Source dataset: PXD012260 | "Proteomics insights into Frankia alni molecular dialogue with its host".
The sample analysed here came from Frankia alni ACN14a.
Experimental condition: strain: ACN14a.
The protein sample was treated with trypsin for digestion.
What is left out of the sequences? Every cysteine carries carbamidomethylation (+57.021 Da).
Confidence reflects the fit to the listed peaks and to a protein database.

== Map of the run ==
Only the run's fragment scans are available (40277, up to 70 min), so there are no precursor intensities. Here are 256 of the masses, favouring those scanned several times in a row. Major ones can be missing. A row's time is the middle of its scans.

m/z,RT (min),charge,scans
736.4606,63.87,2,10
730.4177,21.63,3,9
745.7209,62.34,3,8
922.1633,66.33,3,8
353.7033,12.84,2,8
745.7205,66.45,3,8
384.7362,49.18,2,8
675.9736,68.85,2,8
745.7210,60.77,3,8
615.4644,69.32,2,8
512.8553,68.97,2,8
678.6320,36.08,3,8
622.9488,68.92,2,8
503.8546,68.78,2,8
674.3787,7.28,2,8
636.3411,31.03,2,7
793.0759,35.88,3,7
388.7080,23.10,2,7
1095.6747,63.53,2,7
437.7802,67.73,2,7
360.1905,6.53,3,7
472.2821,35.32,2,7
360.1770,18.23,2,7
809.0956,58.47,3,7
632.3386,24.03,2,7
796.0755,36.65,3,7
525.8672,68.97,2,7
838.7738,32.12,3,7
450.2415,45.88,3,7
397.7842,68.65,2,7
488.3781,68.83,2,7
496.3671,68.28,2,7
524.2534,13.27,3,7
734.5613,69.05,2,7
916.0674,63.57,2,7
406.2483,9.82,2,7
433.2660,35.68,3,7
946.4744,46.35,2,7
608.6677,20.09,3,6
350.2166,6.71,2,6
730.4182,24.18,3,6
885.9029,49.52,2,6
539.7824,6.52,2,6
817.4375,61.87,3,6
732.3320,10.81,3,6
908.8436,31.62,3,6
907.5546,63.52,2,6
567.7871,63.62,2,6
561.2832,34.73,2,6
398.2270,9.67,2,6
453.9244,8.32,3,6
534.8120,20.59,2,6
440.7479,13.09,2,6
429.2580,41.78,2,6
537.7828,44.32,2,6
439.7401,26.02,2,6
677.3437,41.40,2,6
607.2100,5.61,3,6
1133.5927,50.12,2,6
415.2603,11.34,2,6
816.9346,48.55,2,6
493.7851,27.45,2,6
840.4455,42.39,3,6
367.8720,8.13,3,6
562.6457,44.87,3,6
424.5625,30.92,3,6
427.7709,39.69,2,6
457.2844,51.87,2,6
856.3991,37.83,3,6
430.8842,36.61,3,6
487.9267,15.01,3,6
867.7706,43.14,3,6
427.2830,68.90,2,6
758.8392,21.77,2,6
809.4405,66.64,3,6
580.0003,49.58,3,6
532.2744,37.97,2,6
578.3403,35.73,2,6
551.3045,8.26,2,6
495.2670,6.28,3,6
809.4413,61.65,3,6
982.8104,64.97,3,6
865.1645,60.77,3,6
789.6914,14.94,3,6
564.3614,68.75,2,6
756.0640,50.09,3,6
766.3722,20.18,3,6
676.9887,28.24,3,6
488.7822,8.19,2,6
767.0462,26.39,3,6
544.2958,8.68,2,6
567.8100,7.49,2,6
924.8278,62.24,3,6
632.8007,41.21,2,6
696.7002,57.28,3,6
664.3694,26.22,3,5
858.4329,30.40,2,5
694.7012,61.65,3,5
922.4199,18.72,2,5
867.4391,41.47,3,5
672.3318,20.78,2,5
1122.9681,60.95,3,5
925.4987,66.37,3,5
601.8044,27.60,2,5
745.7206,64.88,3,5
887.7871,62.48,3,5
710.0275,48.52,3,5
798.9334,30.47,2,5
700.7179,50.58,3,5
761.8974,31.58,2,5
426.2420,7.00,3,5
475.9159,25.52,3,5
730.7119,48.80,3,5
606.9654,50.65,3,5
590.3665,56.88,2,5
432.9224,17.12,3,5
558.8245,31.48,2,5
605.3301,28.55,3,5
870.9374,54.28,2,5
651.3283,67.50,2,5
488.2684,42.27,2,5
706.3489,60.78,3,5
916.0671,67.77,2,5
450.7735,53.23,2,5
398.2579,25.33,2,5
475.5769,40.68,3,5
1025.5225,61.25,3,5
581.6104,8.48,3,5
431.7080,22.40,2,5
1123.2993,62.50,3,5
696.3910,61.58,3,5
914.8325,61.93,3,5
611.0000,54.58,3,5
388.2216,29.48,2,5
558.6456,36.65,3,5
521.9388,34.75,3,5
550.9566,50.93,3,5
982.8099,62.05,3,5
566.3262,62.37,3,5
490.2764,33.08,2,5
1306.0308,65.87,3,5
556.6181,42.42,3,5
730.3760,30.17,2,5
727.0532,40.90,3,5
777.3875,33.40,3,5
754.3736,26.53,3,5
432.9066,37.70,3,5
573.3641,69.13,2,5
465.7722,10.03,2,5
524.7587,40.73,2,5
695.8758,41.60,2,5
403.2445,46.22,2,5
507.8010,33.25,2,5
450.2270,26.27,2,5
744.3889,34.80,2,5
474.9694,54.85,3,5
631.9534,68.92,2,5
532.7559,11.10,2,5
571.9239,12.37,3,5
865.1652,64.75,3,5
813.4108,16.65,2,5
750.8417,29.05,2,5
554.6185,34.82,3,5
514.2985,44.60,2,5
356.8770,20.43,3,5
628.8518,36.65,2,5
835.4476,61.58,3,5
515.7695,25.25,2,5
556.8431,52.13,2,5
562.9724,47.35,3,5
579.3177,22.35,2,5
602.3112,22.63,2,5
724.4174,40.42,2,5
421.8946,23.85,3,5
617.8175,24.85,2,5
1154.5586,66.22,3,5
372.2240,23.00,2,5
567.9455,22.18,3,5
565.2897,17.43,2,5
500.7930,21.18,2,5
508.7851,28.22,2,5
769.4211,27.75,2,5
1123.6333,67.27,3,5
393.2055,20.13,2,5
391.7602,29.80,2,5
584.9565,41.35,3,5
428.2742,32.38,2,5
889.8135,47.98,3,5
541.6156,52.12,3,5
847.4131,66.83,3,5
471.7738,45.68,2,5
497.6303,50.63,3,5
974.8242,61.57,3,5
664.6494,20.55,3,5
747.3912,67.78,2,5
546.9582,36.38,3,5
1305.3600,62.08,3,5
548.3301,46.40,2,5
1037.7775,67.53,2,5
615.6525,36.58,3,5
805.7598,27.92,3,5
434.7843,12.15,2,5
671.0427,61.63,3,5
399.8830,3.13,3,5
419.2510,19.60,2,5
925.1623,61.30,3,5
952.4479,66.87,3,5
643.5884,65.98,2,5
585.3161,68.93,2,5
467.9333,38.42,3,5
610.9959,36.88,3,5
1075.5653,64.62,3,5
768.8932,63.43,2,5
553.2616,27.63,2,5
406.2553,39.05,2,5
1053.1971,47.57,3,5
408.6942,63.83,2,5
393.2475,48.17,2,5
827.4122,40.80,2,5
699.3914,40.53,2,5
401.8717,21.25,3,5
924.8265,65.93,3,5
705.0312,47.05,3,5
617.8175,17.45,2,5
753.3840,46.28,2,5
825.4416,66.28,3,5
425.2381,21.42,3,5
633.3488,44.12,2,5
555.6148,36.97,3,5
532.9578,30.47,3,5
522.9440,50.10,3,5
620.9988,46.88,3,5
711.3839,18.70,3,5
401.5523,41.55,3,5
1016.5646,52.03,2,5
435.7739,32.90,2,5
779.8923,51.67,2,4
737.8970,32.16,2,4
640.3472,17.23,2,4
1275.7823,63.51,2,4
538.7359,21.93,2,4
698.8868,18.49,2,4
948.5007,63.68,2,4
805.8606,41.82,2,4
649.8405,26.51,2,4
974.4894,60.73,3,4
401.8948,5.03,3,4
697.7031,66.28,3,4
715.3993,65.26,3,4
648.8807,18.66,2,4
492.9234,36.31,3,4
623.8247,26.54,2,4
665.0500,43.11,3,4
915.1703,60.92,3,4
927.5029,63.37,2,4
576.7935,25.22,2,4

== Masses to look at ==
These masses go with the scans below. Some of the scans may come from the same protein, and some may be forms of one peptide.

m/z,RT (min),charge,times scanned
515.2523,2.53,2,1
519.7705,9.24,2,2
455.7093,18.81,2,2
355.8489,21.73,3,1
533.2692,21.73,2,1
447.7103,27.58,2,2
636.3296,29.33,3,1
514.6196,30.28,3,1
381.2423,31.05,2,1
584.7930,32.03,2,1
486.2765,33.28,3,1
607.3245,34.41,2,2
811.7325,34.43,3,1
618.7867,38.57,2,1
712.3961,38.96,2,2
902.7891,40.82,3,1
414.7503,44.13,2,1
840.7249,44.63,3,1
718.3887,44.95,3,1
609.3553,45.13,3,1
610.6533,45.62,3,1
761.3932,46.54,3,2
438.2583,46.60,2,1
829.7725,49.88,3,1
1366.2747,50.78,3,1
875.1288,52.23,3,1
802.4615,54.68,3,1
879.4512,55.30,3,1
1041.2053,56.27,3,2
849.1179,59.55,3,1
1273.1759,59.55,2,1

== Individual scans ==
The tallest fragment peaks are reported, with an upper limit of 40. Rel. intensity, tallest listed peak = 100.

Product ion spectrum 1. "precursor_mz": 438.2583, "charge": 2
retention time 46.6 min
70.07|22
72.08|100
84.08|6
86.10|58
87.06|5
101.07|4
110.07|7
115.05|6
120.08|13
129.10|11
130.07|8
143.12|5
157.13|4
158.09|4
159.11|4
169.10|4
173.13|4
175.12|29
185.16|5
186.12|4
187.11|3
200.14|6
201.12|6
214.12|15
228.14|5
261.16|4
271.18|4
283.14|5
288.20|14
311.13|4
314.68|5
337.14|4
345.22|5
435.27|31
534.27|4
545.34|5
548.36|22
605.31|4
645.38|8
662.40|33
Assignment: GGVNLFLR (prob. 0.99)
Protein: Transcriptional regulator (FRAAL1899, Q0RPI2)
Annotated peaks:
- 72.08: V immonium
- 86.10: L/I immonium
- 87.06: a2
- 115.05: b2
- 120.08: F immonium
- 158.09: y1-NH3
- 175.12: y1
- 186.12: a3
- 200.14: internal NL-CO
- 214.12: b3
- 228.14: internal NL
- 261.16: internal LF
- 271.18: y2-NH3
- 288.20: y2
- 311.13: b4-NH3
- 435.27: y3
- 548.36: y4
- 645.38: y5-NH3
- 662.40: y5

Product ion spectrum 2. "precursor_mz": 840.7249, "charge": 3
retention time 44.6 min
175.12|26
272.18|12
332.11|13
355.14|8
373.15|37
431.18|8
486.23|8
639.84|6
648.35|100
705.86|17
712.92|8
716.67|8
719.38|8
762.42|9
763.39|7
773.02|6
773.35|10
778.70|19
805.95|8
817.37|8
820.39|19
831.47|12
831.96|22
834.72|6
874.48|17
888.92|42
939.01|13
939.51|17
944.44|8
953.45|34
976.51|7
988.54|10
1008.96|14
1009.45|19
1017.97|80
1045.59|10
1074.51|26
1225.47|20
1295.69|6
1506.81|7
Assignment: ADWIEEHNDDYRKELASWSR (prob. 0.99)
Protein: Nitroreductase domain-containing protein (FRAAL1586, Q0RQD4)
Annotated peaks:
- 175.12: y1
- 355.14: b3-H2O
- 373.15: b3
- 486.23: b4
- 639.84: y10-NH3^2
- 648.35: y10^2
- 705.86: y11^2
- 716.67: y17^3
- 719.38: y6
- 778.70: y18^3
- 820.39: y13^2
- 834.72: prec-H2O^3
- 888.92: y14^2
- 944.44: y15-H2O^2
- 953.45: y15^2
- 1008.96: y16-H2O^2
- 1009.45: y16-NH3^2
- 1017.97: y16^2
- 1074.51: y17^2
- 1225.47: b10
- 1295.69: y10

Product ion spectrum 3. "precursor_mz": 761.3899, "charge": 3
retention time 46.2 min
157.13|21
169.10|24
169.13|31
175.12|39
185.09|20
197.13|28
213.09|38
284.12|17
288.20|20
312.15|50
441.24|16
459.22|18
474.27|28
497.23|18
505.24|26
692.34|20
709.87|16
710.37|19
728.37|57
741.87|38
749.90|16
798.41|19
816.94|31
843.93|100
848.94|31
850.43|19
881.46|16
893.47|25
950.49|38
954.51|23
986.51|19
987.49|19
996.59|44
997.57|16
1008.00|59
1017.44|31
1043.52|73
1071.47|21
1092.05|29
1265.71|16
Assignment: VPADNVGMVGVRDVVGQDGLER (prob. 0.90)
Protein: CarD-like transcriptional regulator (FRAAL6525, Q0RBN6)
Annotated peaks:
- 169.10: internal PA
- 169.13: a2
- 175.12: y1
- 197.13: b2
- 284.12: internal PAD
- 474.27: y4
- 497.23: b5
- 728.37: y21^3
- 749.90: y14^2
- 843.93: y16^2
- 893.47: y17^2
- 950.49: y18^2
- 954.51: y9-H2O
- 1008.00: y19^2
- 1043.52: y20^2
- 1092.05: y21^2

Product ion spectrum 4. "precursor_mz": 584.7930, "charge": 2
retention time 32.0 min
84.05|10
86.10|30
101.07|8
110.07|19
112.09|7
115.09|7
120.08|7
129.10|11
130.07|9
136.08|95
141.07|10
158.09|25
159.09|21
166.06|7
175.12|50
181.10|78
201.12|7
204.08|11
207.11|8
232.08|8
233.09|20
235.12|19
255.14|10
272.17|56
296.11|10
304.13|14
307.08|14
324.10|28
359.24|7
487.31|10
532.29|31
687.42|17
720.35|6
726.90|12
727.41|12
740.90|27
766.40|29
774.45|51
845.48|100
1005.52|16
Assignment: YCASSLQAIR (prob. 0.99)
Protein: Beta-ketoadipyl CoA thiolase with thiolase-like domain (FRAAL6774, Q0RAZ1)
Annotated peaks:
- 84.05: Q-NH3 immonium
- 86.10: L/I immonium
- 101.07: Q immonium
- 112.09: R-NH3 immonium
- 136.08: Y immonium
- 158.09: y1-NH3
- 175.12: y1
- 201.12: internal SL
- 204.08: internal CA-CO
- 232.08: internal CA
- 296.11: a2
- 324.10: b2
- 359.24: y3
- 487.31: y4
- 687.42: y6
- 774.45: y7
- 845.48: y8
- 1005.52: y9

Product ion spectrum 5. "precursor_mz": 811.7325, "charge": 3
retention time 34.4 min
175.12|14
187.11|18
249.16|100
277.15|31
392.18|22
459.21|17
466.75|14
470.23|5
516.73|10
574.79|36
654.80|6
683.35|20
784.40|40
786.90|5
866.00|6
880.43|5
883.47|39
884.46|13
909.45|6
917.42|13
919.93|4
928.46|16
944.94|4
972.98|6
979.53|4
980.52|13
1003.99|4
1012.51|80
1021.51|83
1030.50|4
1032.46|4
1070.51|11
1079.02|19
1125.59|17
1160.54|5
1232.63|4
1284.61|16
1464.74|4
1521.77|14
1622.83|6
Assignment: unknown

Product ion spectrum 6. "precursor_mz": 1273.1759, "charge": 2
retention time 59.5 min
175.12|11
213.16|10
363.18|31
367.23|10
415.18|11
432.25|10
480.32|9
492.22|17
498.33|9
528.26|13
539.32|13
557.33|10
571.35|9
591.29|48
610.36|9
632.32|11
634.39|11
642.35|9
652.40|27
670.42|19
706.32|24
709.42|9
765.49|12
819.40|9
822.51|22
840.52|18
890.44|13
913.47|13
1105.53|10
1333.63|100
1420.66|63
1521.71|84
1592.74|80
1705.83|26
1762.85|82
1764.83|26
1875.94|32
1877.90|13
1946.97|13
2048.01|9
Assignment: VLLTATALGLATSPMSQAIDVEGMR (prob. 0.99)
Protein: Nitroreductase domain-containing protein (FRAAL1586, Q0RQD4)
Annotated peaks:
- 175.12: y1
- 213.16: b2
- 363.18: y3
- 480.32: b5-H2O
- 492.22: y4
- 498.33: b5
- 591.29: y5
- 652.40: b7-H2O
- 670.42: b7
- 706.32: y6
- 765.49: b8-H2O
- 819.40: y7
- 822.51: b9-H2O
- 840.52: b9
- 890.44: y8
- 1105.53: y10
- 1333.63: y12
- 1420.66: y13
- 1521.71: y14
- 1592.74: y15
- 1705.83: y16
- 1762.85: y17
- 1875.94: y18
- 1946.97: y19
- 2048.01: y20

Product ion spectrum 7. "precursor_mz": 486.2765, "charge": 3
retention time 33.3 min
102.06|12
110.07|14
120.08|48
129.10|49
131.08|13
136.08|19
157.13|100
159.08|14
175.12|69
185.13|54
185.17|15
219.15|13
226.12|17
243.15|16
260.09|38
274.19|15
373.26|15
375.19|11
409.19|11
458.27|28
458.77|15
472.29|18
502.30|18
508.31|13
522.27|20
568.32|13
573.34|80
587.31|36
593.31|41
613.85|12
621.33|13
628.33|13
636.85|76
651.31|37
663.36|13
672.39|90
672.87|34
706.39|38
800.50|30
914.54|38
Assignment: LASGDVNKVAEVVR (prob. 0.99)
Protein: CarD-like transcriptional regulator (FRAAL6525, Q0RBN6)
Annotated peaks:
- 102.06: E immonium
- 131.08: internal AS-CO
- 157.13: a2
- 159.08: internal AS
- 175.12: y1
- 185.13: b2
- 243.15: internal NK
- 260.09: internal SGD
- 274.19: y2
- 373.26: y3
- 502.30: y4
- 573.34: y5
- 628.33: y12-NH3^2
- 636.85: y12^2
- 663.36: y13-H2O^2
- 800.50: y7
- 914.54: y8

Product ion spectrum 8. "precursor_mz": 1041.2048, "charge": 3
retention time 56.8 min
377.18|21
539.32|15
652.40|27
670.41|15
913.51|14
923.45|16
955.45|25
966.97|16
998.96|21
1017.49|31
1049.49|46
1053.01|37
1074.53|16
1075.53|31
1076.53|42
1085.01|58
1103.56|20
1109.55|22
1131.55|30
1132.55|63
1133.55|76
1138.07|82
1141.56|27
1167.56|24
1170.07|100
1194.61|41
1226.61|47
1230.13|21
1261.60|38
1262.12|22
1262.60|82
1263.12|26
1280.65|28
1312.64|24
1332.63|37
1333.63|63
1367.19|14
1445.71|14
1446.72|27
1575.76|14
Assignment: VLLTATALGLATSPM[+15.9949]SQAIDVEGMREQFR (prob. 0.45) / VLLTATALGLATSPMSQAIDVEGM[+15.9949]REQFR (prob. 0.45)
The site of the modification is ambiguous.
Protein: Nitroreductase domain-containing protein (FRAAL1586, Q0RQD4)
Annotated peaks (first sequence):
- 652.40: b7-H2O
- 670.41: b7
- 923.45: y7
- 955.45: y16^2
- 966.97: y17-CH4SO^2
- 998.96: y17^2
- 1017.49: y18-CH4SO^2
- 1049.49: y18^2
- 1053.01: y19-CH4SO^2
- 1085.01: y19^2
- 1109.55: y20-CH4SO^2
- 1132.55: y20-H2O^2
- 1133.55: y9-H2O
- 1138.07: y21-CH4SO^2
- 1141.56: y20^2
- 1170.07: y21^2
- 1194.61: y22-CH4SO^2
- 1226.61: y22^2
- 1230.13: y23-CH4SO^2
- 1262.12: y23^2
- 1280.65: y24-CH4SO^2
- 1312.64: y24^2
- 1446.72: y27-NH3^2

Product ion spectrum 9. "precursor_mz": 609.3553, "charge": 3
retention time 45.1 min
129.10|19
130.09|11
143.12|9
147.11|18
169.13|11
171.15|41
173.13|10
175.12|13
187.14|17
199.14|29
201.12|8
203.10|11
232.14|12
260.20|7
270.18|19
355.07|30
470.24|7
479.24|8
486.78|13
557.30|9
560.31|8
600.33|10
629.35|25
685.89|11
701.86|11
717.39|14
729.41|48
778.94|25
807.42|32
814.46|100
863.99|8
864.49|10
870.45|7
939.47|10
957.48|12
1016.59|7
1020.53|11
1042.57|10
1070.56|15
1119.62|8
Assignment: VVAVSLGLDRVPGTTVSR (prob. 0.99)
Protein: Beta-ketoadipyl CoA thiolase with thiolase-like domain (FRAAL6774, Q0RAZ1)
Annotated peaks:
- 171.15: a2
- 173.13: internal SL-CO
- 175.12: y1
- 199.14: b2
- 201.12: internal SL
- 203.10: internal TT
- 270.18: b3
- 486.78: y9^2
- 629.35: y12^2
- 685.89: y13^2
- 717.39: y7
- 729.41: y14^2
- 778.94: y15^2
- 814.46: y16^2
- 863.99: y17^2
- 864.49: y17^2 isotope
- 1070.56: y10-NH3

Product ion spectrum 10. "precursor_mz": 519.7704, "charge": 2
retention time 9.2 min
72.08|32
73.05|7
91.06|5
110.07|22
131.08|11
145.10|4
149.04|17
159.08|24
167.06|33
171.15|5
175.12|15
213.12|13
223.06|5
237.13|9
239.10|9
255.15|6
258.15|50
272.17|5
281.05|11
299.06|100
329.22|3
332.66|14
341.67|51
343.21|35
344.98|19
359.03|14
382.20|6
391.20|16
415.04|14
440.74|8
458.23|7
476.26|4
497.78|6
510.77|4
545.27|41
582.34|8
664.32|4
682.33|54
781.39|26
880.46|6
Assignment: SAVVHSDAPR (prob. 0.99)
Protein: Nitroreductase domain-containing protein (FRAAL1586, Q0RQD4)
Annotated peaks:
- 72.08: V immonium
- 110.07: H immonium
- 131.08: a2
- 159.08: b2
- 175.12: y1
- 237.13: internal VH
- 255.15: y2-NH3
- 258.15: b3
- 272.17: y2
- 332.66: y6-H2O^2
- 341.67: y6^2
- 343.21: y3
- 382.20: y7-H2O^2
- 391.20: y7^2
- 440.74: y8^2
- 458.23: y4
- 476.26: y9^2
- 545.27: y5
- 664.32: y6-H2O
- 682.33: y6
- 781.39: y7
- 880.46: y8

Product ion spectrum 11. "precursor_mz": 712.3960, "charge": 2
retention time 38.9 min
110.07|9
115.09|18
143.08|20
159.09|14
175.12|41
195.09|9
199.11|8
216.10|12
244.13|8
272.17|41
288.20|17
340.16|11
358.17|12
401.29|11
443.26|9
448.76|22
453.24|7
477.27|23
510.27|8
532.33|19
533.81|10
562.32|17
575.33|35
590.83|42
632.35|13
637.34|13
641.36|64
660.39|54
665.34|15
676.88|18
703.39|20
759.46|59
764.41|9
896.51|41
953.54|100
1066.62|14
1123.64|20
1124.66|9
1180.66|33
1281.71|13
Assignment: AATGGLGHVQMILR (prob. 0.99)
Protein: Nitroreductase domain-containing protein (FRAAL1586, Q0RQD4)
Annotated peaks:
- 110.07: H immonium
- 115.09: a2
- 143.08: b2
- 175.12: y1
- 195.09: internal GH
- 216.10: internal TGG
- 244.13: b3
- 288.20: y2
- 340.16: b5-H2O
- 358.17: b5
- 401.29: y3
- 448.76: y7^2
- 453.24: b6-H2O
- 477.27: y8^2
- 510.27: b7-H2O
- 532.33: y4
- 533.81: y9^2
- 562.32: y10^2
- 590.83: y11^2
- 632.35: y12-H2O^2
- 637.34: a8
- 641.36: y12^2
- 660.39: y5
- 665.34: b8
- 676.88: y13^2
- 703.39: prec-H2O^2
- 759.46: y6
- 764.41: b9
- 896.51: y7
- 953.54: y8
- 1066.62: y9
- 1123.64: y10
- 1180.66: y11
- 1281.71: y12

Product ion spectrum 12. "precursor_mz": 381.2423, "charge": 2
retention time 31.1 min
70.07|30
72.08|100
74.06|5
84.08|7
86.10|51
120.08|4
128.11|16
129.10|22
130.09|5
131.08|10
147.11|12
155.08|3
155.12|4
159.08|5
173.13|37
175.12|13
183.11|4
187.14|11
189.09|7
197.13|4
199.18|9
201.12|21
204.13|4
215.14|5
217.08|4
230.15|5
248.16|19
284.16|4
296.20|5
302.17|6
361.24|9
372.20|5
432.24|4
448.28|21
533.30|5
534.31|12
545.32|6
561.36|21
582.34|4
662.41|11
Assignment: VTISLTK (prob. 0.99)
Protein: Flavin reductase like domain-containing protein (FRAAL3430, Q0RK84)
Annotated peaks:
- 72.08: V immonium
- 74.06: T immonium
- 84.08: K-NH3 immonium
- 86.10: L/I immonium
- 129.10: y1-H2O
- 130.09: y1-NH3
- 147.11: y1
- 173.13: a2
- 183.11: b2-H2O
- 187.14: internal TI-CO
- 197.13: internal TI-H2O
- 201.12: b2
- 215.14: internal TI
- 230.15: y2-H2O
- 248.16: y2
- 284.16: internal TIS-H2O
- 296.20: b3-H2O
- 302.17: internal TIS
- 361.24: y3
- 448.28: y4
- 561.36: y5
- 662.41: y6

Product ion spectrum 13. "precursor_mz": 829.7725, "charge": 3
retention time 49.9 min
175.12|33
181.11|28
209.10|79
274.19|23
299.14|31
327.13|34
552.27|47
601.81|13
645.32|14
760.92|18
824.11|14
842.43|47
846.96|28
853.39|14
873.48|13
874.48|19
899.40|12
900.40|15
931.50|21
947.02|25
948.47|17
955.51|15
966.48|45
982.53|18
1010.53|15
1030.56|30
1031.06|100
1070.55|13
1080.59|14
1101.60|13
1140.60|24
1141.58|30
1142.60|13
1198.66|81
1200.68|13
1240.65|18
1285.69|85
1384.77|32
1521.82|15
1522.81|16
Assignment: HATAAGASWLHVSPGLGTSPFAPVR (prob. 0.90)
Protein: Calcineurin-like phosphoesterase domain-containing protein (FRAAL6544, Q0RBL7)
Annotated peaks:
- 175.12: y1
- 181.11: a2
- 209.10: b2
- 274.19: y2
- 552.27: b11^2
- 601.81: b12^2
- 645.32: b13^2
- 853.39: b9
- 874.48: y8
- 931.50: y9
- 948.47: b10-H2O
- 966.48: b10
- 1101.60: y11
- 1198.66: y12
- 1285.69: y13
- 1384.77: y14
- 1521.82: y15

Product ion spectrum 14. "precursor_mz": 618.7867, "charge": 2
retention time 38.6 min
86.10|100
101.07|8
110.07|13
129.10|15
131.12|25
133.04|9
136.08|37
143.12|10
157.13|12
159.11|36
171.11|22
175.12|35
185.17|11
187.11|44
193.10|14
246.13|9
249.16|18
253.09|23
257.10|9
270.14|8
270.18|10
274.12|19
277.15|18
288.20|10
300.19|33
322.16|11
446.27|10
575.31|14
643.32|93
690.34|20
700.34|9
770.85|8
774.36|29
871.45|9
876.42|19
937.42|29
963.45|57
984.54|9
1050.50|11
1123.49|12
Assignment: ICSWDETGLR (prob. 0.99)
Protein: Protein kinase domain-containing protein (FRAAL0245, Q0RU22)
Annotated peaks:
- 86.10: L/I immonium
- 133.04: C(cam) immonium
- 175.12: y1
- 246.13: a2
- 274.12: b2
- 288.20: y2
- 446.27: y4
- 575.31: y5
- 690.34: y6
- 876.42: y7
- 963.45: y8
- 1123.49: y9

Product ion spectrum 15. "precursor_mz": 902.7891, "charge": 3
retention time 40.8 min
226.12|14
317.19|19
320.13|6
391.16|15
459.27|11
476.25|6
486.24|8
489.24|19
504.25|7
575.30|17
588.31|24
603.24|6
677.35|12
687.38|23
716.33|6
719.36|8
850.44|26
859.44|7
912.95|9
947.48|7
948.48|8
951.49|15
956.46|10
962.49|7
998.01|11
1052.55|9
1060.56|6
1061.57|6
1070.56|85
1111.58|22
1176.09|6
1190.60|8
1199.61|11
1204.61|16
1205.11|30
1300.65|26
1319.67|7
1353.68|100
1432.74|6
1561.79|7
Assignment: AGPAGEGGLAVGGRPVVSSEPMGPDGAVGR isolated at M+2 (prob. 0.90)
Protein: Uncharacterized protein (FRAAL2320, Q0RNC0)
Annotated peaks:
- 226.12: b3
- 459.27: y5
- 912.95: y19^2
- 956.46: y10
- 962.49: y20^2
- 998.01: y21^2
- 1111.58: y24^2
- 1176.09: y25^2
- 1204.61: y26^2
- 1205.11: y26^2 isotope

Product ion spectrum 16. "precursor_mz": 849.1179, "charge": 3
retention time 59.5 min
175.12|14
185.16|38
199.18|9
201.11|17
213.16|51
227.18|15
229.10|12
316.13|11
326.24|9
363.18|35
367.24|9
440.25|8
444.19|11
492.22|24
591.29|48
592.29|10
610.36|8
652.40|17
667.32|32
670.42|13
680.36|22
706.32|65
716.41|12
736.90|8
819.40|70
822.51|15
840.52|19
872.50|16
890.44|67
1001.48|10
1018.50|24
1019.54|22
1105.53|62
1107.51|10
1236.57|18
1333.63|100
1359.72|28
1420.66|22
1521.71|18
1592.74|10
Same neutral mass as scan 6, in a different charge state and at about the same time. Recurring here: scan 6's y6, y7, y8, y10, y12, y13, y14 and y15.
Assignment: VLLTATALGLATSPMSQAIDVEGMR (prob. 0.99)
Protein: Nitroreductase domain-containing protein (FRAAL1586, Q0RQD4)
Annotated peaks:
- 175.12: y1
- 185.16: a2
- 199.18: internal LL-CO
- 213.16: b2
- 227.18: internal LL
- 316.13: internal SPM
- 326.24: b3
- 363.18: y3
- 444.19: internal PMSQ
- 492.22: y4
- 591.29: y5
- 652.40: b7-H2O
- 667.32: y12^2
- 670.42: b7
- 706.32: y6
- 819.40: y7
- 822.51: b9-H2O
- 840.52: b9
- 890.44: y8
- 1001.48: y9-NH3
- 1018.50: y9
- 1105.53: y10
- 1236.57: y11
- 1333.63: y12
- 1420.66: y13
- 1521.71: y14
- 1592.74: y15

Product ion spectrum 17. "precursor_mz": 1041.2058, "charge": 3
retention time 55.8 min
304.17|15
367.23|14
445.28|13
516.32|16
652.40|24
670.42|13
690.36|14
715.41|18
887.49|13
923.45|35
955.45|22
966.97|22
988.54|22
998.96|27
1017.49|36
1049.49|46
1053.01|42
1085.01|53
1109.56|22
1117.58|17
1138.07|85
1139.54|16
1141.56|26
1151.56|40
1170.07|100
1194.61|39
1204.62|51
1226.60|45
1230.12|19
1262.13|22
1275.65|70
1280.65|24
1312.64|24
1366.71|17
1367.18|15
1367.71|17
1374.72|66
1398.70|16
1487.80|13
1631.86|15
Assignment: VLLTATALGLATSPM[+15.9949]SQAIDVEGMREQFR (prob. 0.85)
Protein: Nitroreductase domain-containing protein (FRAAL1586, Q0RQD4)
Annotated peaks:
- 652.40: b7-H2O
- 670.42: b7
- 923.45: y7
- 955.45: y16^2
- 966.97: y17-CH4SO^2
- 998.96: y17^2
- 1017.49: y18-CH4SO^2
- 1049.49: y18^2
- 1053.01: y19-CH4SO^2
- 1085.01: y19^2
- 1109.56: y20-CH4SO^2
- 1138.07: y21-CH4SO^2
- 1141.56: y20^2
- 1151.56: y9
- 1170.07: y21^2
- 1194.61: y22-CH4SO^2
- 1226.60: y22^2
- 1230.12: y23-CH4SO^2
- 1262.13: y23^2
- 1280.65: y24-CH4SO^2
- 1312.64: y24^2
- 1398.70: y26^2
Probable second peptide in the scan: GVFFGSIVASETTAAQAGAIGK (2+), giving b3 304.17, y5 445.28, y6 516.32, y8 715.41, y10 887.49, y11 988.54, y12 1117.58, y13 1204.62, y14 1275.65, y15 1374.72, y16 1487.80, y18 1631.86

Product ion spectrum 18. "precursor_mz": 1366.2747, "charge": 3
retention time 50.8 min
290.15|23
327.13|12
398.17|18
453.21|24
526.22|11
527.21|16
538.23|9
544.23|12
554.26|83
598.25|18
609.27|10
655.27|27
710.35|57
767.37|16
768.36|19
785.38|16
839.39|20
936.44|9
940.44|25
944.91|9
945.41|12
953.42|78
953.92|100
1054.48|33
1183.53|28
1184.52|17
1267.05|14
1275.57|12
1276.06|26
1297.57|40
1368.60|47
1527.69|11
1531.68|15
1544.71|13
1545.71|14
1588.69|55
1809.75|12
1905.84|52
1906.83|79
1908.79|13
Assignment: none found

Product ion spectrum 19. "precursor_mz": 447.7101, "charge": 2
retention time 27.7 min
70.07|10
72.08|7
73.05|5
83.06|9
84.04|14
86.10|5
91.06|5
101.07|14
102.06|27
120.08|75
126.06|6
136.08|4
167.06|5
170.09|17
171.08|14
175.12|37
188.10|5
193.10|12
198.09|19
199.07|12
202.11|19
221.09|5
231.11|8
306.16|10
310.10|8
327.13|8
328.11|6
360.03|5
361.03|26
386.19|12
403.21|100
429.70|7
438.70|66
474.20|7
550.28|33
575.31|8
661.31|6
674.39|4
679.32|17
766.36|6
Assignment: QSEFPMR (prob. 0.99)
Protein: Nitroreductase domain-containing protein (FRAAL1586, Q0RQD4)
Annotated peaks:
- 70.07: P immonium
- 84.04: E-H2O immonium
- 101.07: a1
- 102.06: E immonium
- 120.08: F immonium
- 175.12: y1
- 188.10: a2
- 198.09: b2-H2O
- 199.07: b2-NH3
- 306.16: y2
- 327.13: b3-H2O
- 328.11: b3-NH3
- 386.19: y3-NH3
- 403.21: y3
- 438.70: prec-H2O^2
- 474.20: b4-H2O
- 550.28: y4
- 661.31: y5-H2O
- 679.32: y5
- 766.36: y6

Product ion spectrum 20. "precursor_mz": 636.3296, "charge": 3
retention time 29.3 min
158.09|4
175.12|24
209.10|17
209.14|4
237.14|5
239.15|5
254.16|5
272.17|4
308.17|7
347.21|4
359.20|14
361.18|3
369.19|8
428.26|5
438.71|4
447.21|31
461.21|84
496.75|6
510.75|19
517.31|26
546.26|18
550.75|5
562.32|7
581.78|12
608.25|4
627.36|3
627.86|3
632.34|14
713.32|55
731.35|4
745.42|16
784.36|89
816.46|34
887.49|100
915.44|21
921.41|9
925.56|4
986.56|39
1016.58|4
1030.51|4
Assignment: RPDSAADAHVAAIDTQLR (prob. 0.99)
Protein: Protein kinase domain-containing protein (FRAAL0245, Q0RU22)
Annotated peaks:
- 158.09: y1-NH3
- 175.12: y1
- 209.10: internal AH
- 237.14: b2-NH3
- 254.16: b2
- 308.17: internal AHV
- 369.19: b3
- 461.21: b9^2
- 510.75: b10^2
- 517.31: y4
- 546.26: b11^2
- 562.32: y10^2
- 581.78: b12^2
- 632.34: y5
- 713.32: b7
- 745.42: y6
- 784.36: b8
- 816.46: y7
- 887.49: y8
- 921.41: b9
- 986.56: y9

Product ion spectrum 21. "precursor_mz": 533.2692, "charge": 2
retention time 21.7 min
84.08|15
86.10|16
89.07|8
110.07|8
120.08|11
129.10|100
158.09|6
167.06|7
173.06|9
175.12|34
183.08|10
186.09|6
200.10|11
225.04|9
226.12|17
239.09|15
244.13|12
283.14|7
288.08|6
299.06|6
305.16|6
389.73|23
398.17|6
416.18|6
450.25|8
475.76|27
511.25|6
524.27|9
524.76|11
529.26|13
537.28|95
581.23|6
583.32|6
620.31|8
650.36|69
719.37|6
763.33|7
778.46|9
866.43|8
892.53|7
Assignment: DGDKISQFR (prob. 0.99)
Protein: Flavin reductase like domain-containing protein (FRAAL3430, Q0RK84)
Annotated peaks:
- 84.08: K-NH3 immonium
- 86.10: L/I immonium
- 120.08: F immonium
- 158.09: y1-NH3
- 173.06: b2
- 175.12: y1
- 244.13: internal DK
- 288.08: b3
- 305.16: y2-NH3
- 389.73: y6^2
- 398.17: b4-H2O
- 416.18: b4
- 450.25: y3
- 475.76: y8^2
- 511.25: b5-H2O
- 524.27: prec-H2O^2
- 524.76: prec-NH3^2
- 529.26: b5
- 537.28: y4
- 650.36: y5
- 778.46: y6

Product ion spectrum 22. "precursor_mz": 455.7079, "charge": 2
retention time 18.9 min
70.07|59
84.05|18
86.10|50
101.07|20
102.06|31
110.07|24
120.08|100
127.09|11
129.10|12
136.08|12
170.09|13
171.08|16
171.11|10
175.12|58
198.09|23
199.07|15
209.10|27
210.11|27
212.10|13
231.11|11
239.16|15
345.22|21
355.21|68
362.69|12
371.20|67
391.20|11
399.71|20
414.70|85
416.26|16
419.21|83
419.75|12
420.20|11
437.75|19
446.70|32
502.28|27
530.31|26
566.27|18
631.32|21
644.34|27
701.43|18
Against scan 19, this peptide measures about 16.00 Da heavier. Shared peaks include scan 19's y1. Shifted by that mass: that scan's y3 to 419.21, y4 to 566.27.
Assignment: QSEFPM[+15.9949]R (prob. 0.99)
Protein: Nitroreductase domain-containing protein (FRAAL1586, Q0RQD4)
Annotated peaks:
- 70.07: P immonium
- 84.05: E-H2O immonium
- 101.07: a1
- 102.06: E immonium
- 120.08: F immonium
- 175.12: y1
- 198.09: b2-H2O
- 199.07: b2-NH3
- 355.21: y3-CH4SO
- 419.21: y3
- 446.70: prec-H2O^2
- 502.28: y4-CH4SO
- 566.27: y4
- 631.32: y5-CH4SO
Probable second peptide in the scan: LGPNNAAVR (2+), giving b2 171.11, y3 345.22, y4 416.26, y5 530.31, y6 644.34

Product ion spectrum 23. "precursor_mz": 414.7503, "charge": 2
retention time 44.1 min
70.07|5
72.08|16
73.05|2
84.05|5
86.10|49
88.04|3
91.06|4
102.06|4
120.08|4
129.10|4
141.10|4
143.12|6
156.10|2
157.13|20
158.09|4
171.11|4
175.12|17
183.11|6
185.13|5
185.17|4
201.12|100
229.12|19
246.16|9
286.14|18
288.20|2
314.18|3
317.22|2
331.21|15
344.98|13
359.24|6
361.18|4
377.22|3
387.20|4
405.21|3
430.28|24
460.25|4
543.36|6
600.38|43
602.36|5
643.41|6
Assignment: DLGLVGVR (prob. 0.99)
Protein: Protein kinase domain-containing protein (FRAAL0245, Q0RU22)
Annotated peaks:
- 72.08: V immonium
- 86.10: L/I immonium
- 88.04: a1
- 143.12: internal LG-CO
- 158.09: y1-NH3
- 171.11: internal LG
- 175.12: y1
- 201.12: a2
- 229.12: b2
- 286.14: b3
- 314.18: y3-NH3
- 331.21: y3
- 430.28: y4
- 543.36: y5
- 600.38: y6

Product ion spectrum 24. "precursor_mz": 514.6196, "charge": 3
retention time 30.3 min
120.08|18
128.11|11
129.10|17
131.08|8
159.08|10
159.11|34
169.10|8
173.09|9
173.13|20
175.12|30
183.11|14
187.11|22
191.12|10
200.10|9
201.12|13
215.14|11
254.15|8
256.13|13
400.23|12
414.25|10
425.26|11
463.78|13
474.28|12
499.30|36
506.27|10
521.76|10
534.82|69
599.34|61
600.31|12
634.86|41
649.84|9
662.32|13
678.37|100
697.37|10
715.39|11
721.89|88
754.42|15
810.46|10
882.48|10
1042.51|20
Assignment: VSSAEAAVLSARPAGR (prob. 0.99)
Protein: Protein kinase domain-containing protein (FRAAL0245, Q0RU22)
Annotated peaks:
- 131.08: internal SA-CO
- 159.08: internal SA
- 159.11: a2
- 169.10: b2-H2O
- 175.12: y1
- 187.11: b2
- 256.13: b3-H2O
- 400.23: y4
- 414.25: y8^2
- 463.78: y9^2
- 499.30: y10^2
- 534.82: y11^2
- 599.34: y12^2
- 634.86: y13^2
- 678.37: y14^2
- 697.37: y7-NH3
- 721.89: y15^2
- 810.46: y8-NH3
Probable second peptide in the scan: VTAAGVCQTDIHIR (3+), giving b2 201.12, y3 425.26, y6 754.42, y7 882.48, y8 1042.51

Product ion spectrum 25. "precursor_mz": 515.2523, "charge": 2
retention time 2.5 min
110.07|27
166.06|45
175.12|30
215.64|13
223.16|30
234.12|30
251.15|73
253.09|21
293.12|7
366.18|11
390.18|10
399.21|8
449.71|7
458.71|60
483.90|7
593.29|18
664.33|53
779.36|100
Assignment: LHDAGHSHR (prob. 0.99)
Protein: Protein kinase domain-containing protein (FRAAL0245, Q0RU22)
Annotated peaks:
- 110.07: H immonium
- 175.12: y1
- 223.16: a2
- 251.15: b2
- 253.09: internal HD
- 366.18: b3
- 390.18: y7^2
- 399.21: y3
- 449.71: y8-H2O^2
- 458.71: y8^2
- 593.29: y5
- 664.33: y6
- 779.36: y7

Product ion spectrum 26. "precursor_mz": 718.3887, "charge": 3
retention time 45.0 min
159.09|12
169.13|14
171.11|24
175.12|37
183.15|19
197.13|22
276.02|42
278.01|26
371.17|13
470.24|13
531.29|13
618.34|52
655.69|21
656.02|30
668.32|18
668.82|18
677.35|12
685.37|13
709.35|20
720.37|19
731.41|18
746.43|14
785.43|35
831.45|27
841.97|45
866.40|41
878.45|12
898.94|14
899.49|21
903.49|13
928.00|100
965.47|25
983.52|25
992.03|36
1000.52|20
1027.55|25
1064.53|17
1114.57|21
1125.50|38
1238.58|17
Assignment: VAQGDLTVRVPADNVGMVGVR (prob. 0.99)
Protein: CarD-like transcriptional regulator (FRAAL6525, Q0RBN6)
Annotated peaks:
- 169.13: internal VP-CO
- 171.11: b2
- 175.12: y1
- 197.13: internal VP
- 618.34: y6
- 668.32: b7-NH3
- 685.37: y13^2
- 785.43: y15^2
- 831.45: y8
- 841.97: y16^2
- 899.49: y17^2
- 928.00: y18^2
- 983.52: y19-NH3^2
- 992.03: y19^2
- 1027.55: y20^2
- 1114.57: y11

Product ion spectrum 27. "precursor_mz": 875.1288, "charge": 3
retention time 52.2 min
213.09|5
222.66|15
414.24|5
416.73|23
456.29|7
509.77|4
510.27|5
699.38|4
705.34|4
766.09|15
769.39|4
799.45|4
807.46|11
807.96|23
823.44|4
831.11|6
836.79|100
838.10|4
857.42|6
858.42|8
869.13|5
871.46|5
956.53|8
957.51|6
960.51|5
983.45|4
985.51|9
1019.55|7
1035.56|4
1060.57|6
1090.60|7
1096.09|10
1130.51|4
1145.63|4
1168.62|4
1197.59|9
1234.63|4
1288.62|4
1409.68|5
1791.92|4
Assignment: DPDVERPGILLIGTEADTTADRLR (prob. 0.60)
Protein: Nitroreductase domain-containing protein (FRAAL1586, Q0RQD4), if the peptide is right
Annotated peaks:
- 213.09: b2
- 222.66: y3^2
- 416.73: y7^2
- 509.77: y9^2
- 510.27: y9^2 isotope
- 766.09: y21^3
- 836.79: y23^3
- 869.13: prec-H2O^3
- 956.53: y18^2
- 1288.62: y12-NH3
- 1791.92: b17

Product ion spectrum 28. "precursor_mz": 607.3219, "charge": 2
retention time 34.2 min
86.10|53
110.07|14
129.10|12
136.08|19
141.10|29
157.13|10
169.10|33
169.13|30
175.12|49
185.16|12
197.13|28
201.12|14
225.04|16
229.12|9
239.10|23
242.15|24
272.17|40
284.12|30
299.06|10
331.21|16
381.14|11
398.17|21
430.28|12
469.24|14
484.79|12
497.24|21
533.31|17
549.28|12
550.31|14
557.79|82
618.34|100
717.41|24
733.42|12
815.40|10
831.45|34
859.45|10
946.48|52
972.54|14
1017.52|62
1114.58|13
Compared with scan 26, this peptide measures about 939.52 Da lighter. Shared peaks include that scan's y1, y6, y8 and y11. Shifted by that mass, divided by the ion's charge: that scan's y20^2 to 557.79 (y11^2 here).
Assignment: VPADNVGMVGVR (prob. 0.99)
Protein: CarD-like transcriptional regulator (FRAAL6525, Q0RBN6)
Annotated peaks:
- 141.10: internal PA-CO
- 169.10: internal PA
- 169.13: a2
- 175.12: y1
- 197.13: b2
- 284.12: internal PAD
- 331.21: y3
- 398.17: internal PADN
- 430.28: y4
- 469.24: a5
- 497.24: b5
- 549.28: y11-NH3^2
- 557.79: y11^2
- 618.34: y6
- 717.41: y7
- 831.45: y8
- 946.48: y9
- 1017.52: y10
- 1114.58: y11

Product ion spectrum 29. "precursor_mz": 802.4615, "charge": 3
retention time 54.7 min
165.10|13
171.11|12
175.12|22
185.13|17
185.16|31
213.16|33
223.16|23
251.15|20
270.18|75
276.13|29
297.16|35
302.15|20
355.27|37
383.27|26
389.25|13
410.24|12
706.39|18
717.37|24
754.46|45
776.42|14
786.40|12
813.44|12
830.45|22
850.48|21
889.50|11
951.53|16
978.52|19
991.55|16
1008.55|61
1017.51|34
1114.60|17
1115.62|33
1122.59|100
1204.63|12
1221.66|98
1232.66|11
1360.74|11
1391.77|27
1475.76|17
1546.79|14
Assignment: AILPAGHPVLFATPTYPGALAVAR isolated at M+2 (prob. 0.60)
Protein: Transcriptional regulator (FRAAL1899, Q0RPI2), if the peptide is right
Annotated peaks:
- 175.12: y1
- 185.13: b2
- 754.46: y8
- 1115.62: y11

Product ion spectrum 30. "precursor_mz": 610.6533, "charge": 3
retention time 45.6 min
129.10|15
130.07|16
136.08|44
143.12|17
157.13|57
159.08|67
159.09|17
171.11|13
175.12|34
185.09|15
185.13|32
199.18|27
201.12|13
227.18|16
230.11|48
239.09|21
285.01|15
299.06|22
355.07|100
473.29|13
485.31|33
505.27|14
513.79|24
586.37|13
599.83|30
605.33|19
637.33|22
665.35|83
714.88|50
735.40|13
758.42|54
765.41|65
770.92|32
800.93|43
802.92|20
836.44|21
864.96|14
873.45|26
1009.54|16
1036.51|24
Assignment: TGAATVMATPPRPAWFR (prob. 0.99)
Protein: Protein kinase domain-containing protein (FRAAL0245, Q0RU22)
Annotated peaks:
- 159.08: b2
- 159.09: W immonium
- 175.12: y1
- 201.12: internal TV
- 230.11: b3
- 505.27: y8-NH3^2
- 513.79: y8^2
- 599.83: y10^2
- 665.35: y11^2
- 714.88: y12^2
- 765.41: y13^2
- 800.93: y14^2
- 836.44: y15^2
- 864.96: y16^2
- 1009.54: y8-NH3

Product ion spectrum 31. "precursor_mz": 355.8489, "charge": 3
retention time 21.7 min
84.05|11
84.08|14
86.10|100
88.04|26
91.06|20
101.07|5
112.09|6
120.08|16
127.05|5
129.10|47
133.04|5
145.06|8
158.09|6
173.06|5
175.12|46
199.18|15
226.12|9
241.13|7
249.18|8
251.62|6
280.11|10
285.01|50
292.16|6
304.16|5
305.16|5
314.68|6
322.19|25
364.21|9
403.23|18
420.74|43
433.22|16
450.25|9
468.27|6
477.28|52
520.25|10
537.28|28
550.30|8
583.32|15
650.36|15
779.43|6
The same neutral mass as scan 21, in a different charge state and at about the same time. Recurring here: that scan's b2, y1, y3, y4 and y5.
Assignment: DGDKISQFR (prob. 0.99)
Protein: Flavin reductase like domain-containing protein (FRAAL3430, Q0RK84)
Annotated peaks:
- 84.05: Q-NH3 immonium
- 84.08: K-NH3 immonium
- 86.10: L/I immonium
- 88.04: a1
- 101.07: Q immonium
- 112.09: R-NH3 immonium
- 120.08: F immonium
- 145.06: a2
- 158.09: y1-NH3
- 173.06: b2
- 175.12: y1
- 305.16: y2-NH3
- 322.19: y2
- 433.22: y3-NH3
- 450.25: y3
- 520.25: y4-NH3
- 537.28: y4
- 650.36: y5

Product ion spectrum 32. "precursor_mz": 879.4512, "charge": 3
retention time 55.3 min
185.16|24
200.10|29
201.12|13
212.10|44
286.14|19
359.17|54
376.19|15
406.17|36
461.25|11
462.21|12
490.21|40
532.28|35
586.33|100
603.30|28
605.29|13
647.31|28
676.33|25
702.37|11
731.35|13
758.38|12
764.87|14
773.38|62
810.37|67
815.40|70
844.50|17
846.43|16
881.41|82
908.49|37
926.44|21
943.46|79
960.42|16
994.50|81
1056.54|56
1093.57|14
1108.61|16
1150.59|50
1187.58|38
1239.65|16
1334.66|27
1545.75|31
Assignment: [+42.0106]-AFQVGETVVYPHHGAALIDAIETR (prob. 0.60)
Protein: CarD-like transcriptional regulator (FRAAL6525, Q0RBN6), if the peptide is right
Annotated peaks:
- 702.37: y13^2
Probable second peptide in the scan: VIPNFMIQGGDPLGSGR (2+), giving y4 376.19, y6 586.33, y8 758.38, y9 815.40, y10 943.46, y11 1056.54, y12 1187.58, y13 1334.66, y15 1545.75

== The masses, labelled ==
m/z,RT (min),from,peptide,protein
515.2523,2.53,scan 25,LHDAGHSHR,Protein kinase domain-containing protein (Q0RU22)
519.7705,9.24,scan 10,SAVVHSDAPR,Nitroreductase domain-containing protein (Q0RQD4)
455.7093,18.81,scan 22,QSEFPM[+15.9949]R,Nitroreductase domain-containing protein (Q0RQD4)
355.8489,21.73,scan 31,DGDKISQFR,Flavin reductase like domain-containing protein (Q0RK84)
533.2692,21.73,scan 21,DGDKISQFR,Flavin reductase like domain-containing protein (Q0RK84)
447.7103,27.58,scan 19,QSEFPMR,Nitroreductase domain-containing protein (Q0RQD4)
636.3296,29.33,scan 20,RPDSAADAHVAAIDTQLR,Protein kinase domain-containing protein (Q0RU22)
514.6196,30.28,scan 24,VSSAEAAVLSARPAGR,Protein kinase domain-containing protein (Q0RU22)
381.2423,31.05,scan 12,VTISLTK,Flavin reductase like domain-containing protein (Q0RK84)
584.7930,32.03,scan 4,YCASSLQAIR,Beta-ketoadipyl CoA thiolase with thiolase-like domain (Q0RAZ1)
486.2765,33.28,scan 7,LASGDVNKVAEVVR,CarD-like transcriptional regulator (Q0RBN6)
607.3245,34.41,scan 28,VPADNVGMVGVR,CarD-like transcriptional regulator (Q0RBN6)
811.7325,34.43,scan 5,unknown,-
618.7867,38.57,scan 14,ICSWDETGLR,Protein kinase domain-containing protein (Q0RU22)
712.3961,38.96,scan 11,AATGGLGHVQMILR,Nitroreductase domain-containing protein (Q0RQD4)
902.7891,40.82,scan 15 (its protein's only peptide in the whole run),AGPAGEGGLAVGGRPVVSSEPMGPDGAVGR isolated at M+2,Uncharacterized protein (Q0RNC0) (rests on one peptide)
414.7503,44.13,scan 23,DLGLVGVR,Protein kinase domain-containing protein (Q0RU22)
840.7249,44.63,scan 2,ADWIEEHNDDYRKELASWSR,Nitroreductase domain-containing protein (Q0RQD4)
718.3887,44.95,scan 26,VAQGDLTVRVPADNVGMVGVR,CarD-like transcriptional regulator (Q0RBN6)
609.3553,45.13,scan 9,VVAVSLGLDRVPGTTVSR,Beta-ketoadipyl CoA thiolase with thiolase-like domain (Q0RAZ1)
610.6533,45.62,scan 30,TGAATVMATPPRPAWFR,Protein kinase domain-containing protein (Q0RU22)
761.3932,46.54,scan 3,VPADNVGMVGVRDVVGQDGLER,CarD-like transcriptional regulator (Q0RBN6)
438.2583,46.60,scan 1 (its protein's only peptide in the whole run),GGVNLFLR,Transcriptional regulator (Q0RPI2) (rests on one peptide)
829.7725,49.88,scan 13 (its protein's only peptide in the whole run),HATAAGASWLHVSPGLGTSPFAPVR,Calcineurin-like phosphoesterase domain-containing protein (Q0RBL7) (rests on one peptide)
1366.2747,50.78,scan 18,unknown,-
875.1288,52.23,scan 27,DPDVERPGILLIGTEADTTADRLR (uncertain),"Nitroreductase domain-containing protein (Q0RQD4), if the peptide is right"
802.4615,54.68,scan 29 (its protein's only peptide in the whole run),AILPAGHPVLFATPTYPGALAVAR isolated at M+2 (uncertain),"Transcriptional regulator (Q0RPI2), if the peptide is right (rests on one peptide)"
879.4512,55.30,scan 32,[+42.0106]-AFQVGETVVYPHHGAALIDAIETR (uncertain),"CarD-like transcriptional regulator (Q0RBN6), if the peptide is right"
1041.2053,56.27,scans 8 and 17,VLLTATALGLATSPM[+15.9949]SQAIDVEGMREQFR,Nitroreductase domain-containing protein (Q0RQD4)
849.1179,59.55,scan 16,VLLTATALGLATSPMSQAIDVEGMR,Nitroreductase domain-containing protein (Q0RQD4)
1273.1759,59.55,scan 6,VLLTATALGLATSPMSQAIDVEGMR,Nitroreductase domain-containing protein (Q0RQD4)

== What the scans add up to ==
- Scans 2, 6, 8, 10, 11, 16, 17, 19 and 22: 6 peptides of Nitroreductase domain-containing protein (FRAAL1586, Q0RQD4). These scans cover residues 159-178, 189-205 and 250-292 of its 324 residues. Scan 27 may belong here too.
- Scans 3, 7, 26 and 28: 4 peptides of CarD-like transcriptional regulator (FRAAL6525, Q0RBN6). These scans cover residues 39-69 and 96-109 of its 160 residues. Scan 32 may belong here too.
- Scans 4 and 9: 2 peptides of Beta-ketoadipyl CoA thiolase with thiolase-like domain (FRAAL6774, Q0RAZ1). These scans cover residues 71-98 of its 406 residues.
- Scans 12, 21 and 31: 2 peptides of Flavin reductase like domain-containing protein (FRAAL3430, Q0RK84). These scans cover residues 50-56 and 100-108 of its 195 residues.
- Scans 14, 20, 23, 24, 25 and 30: 6 peptides of Protein kinase domain-containing protein (FRAAL0245, Q0RU22). These scans cover residues 140-149, 235-251, 257-274, 293-308, 347-355 and 375-382 of its 485 residues.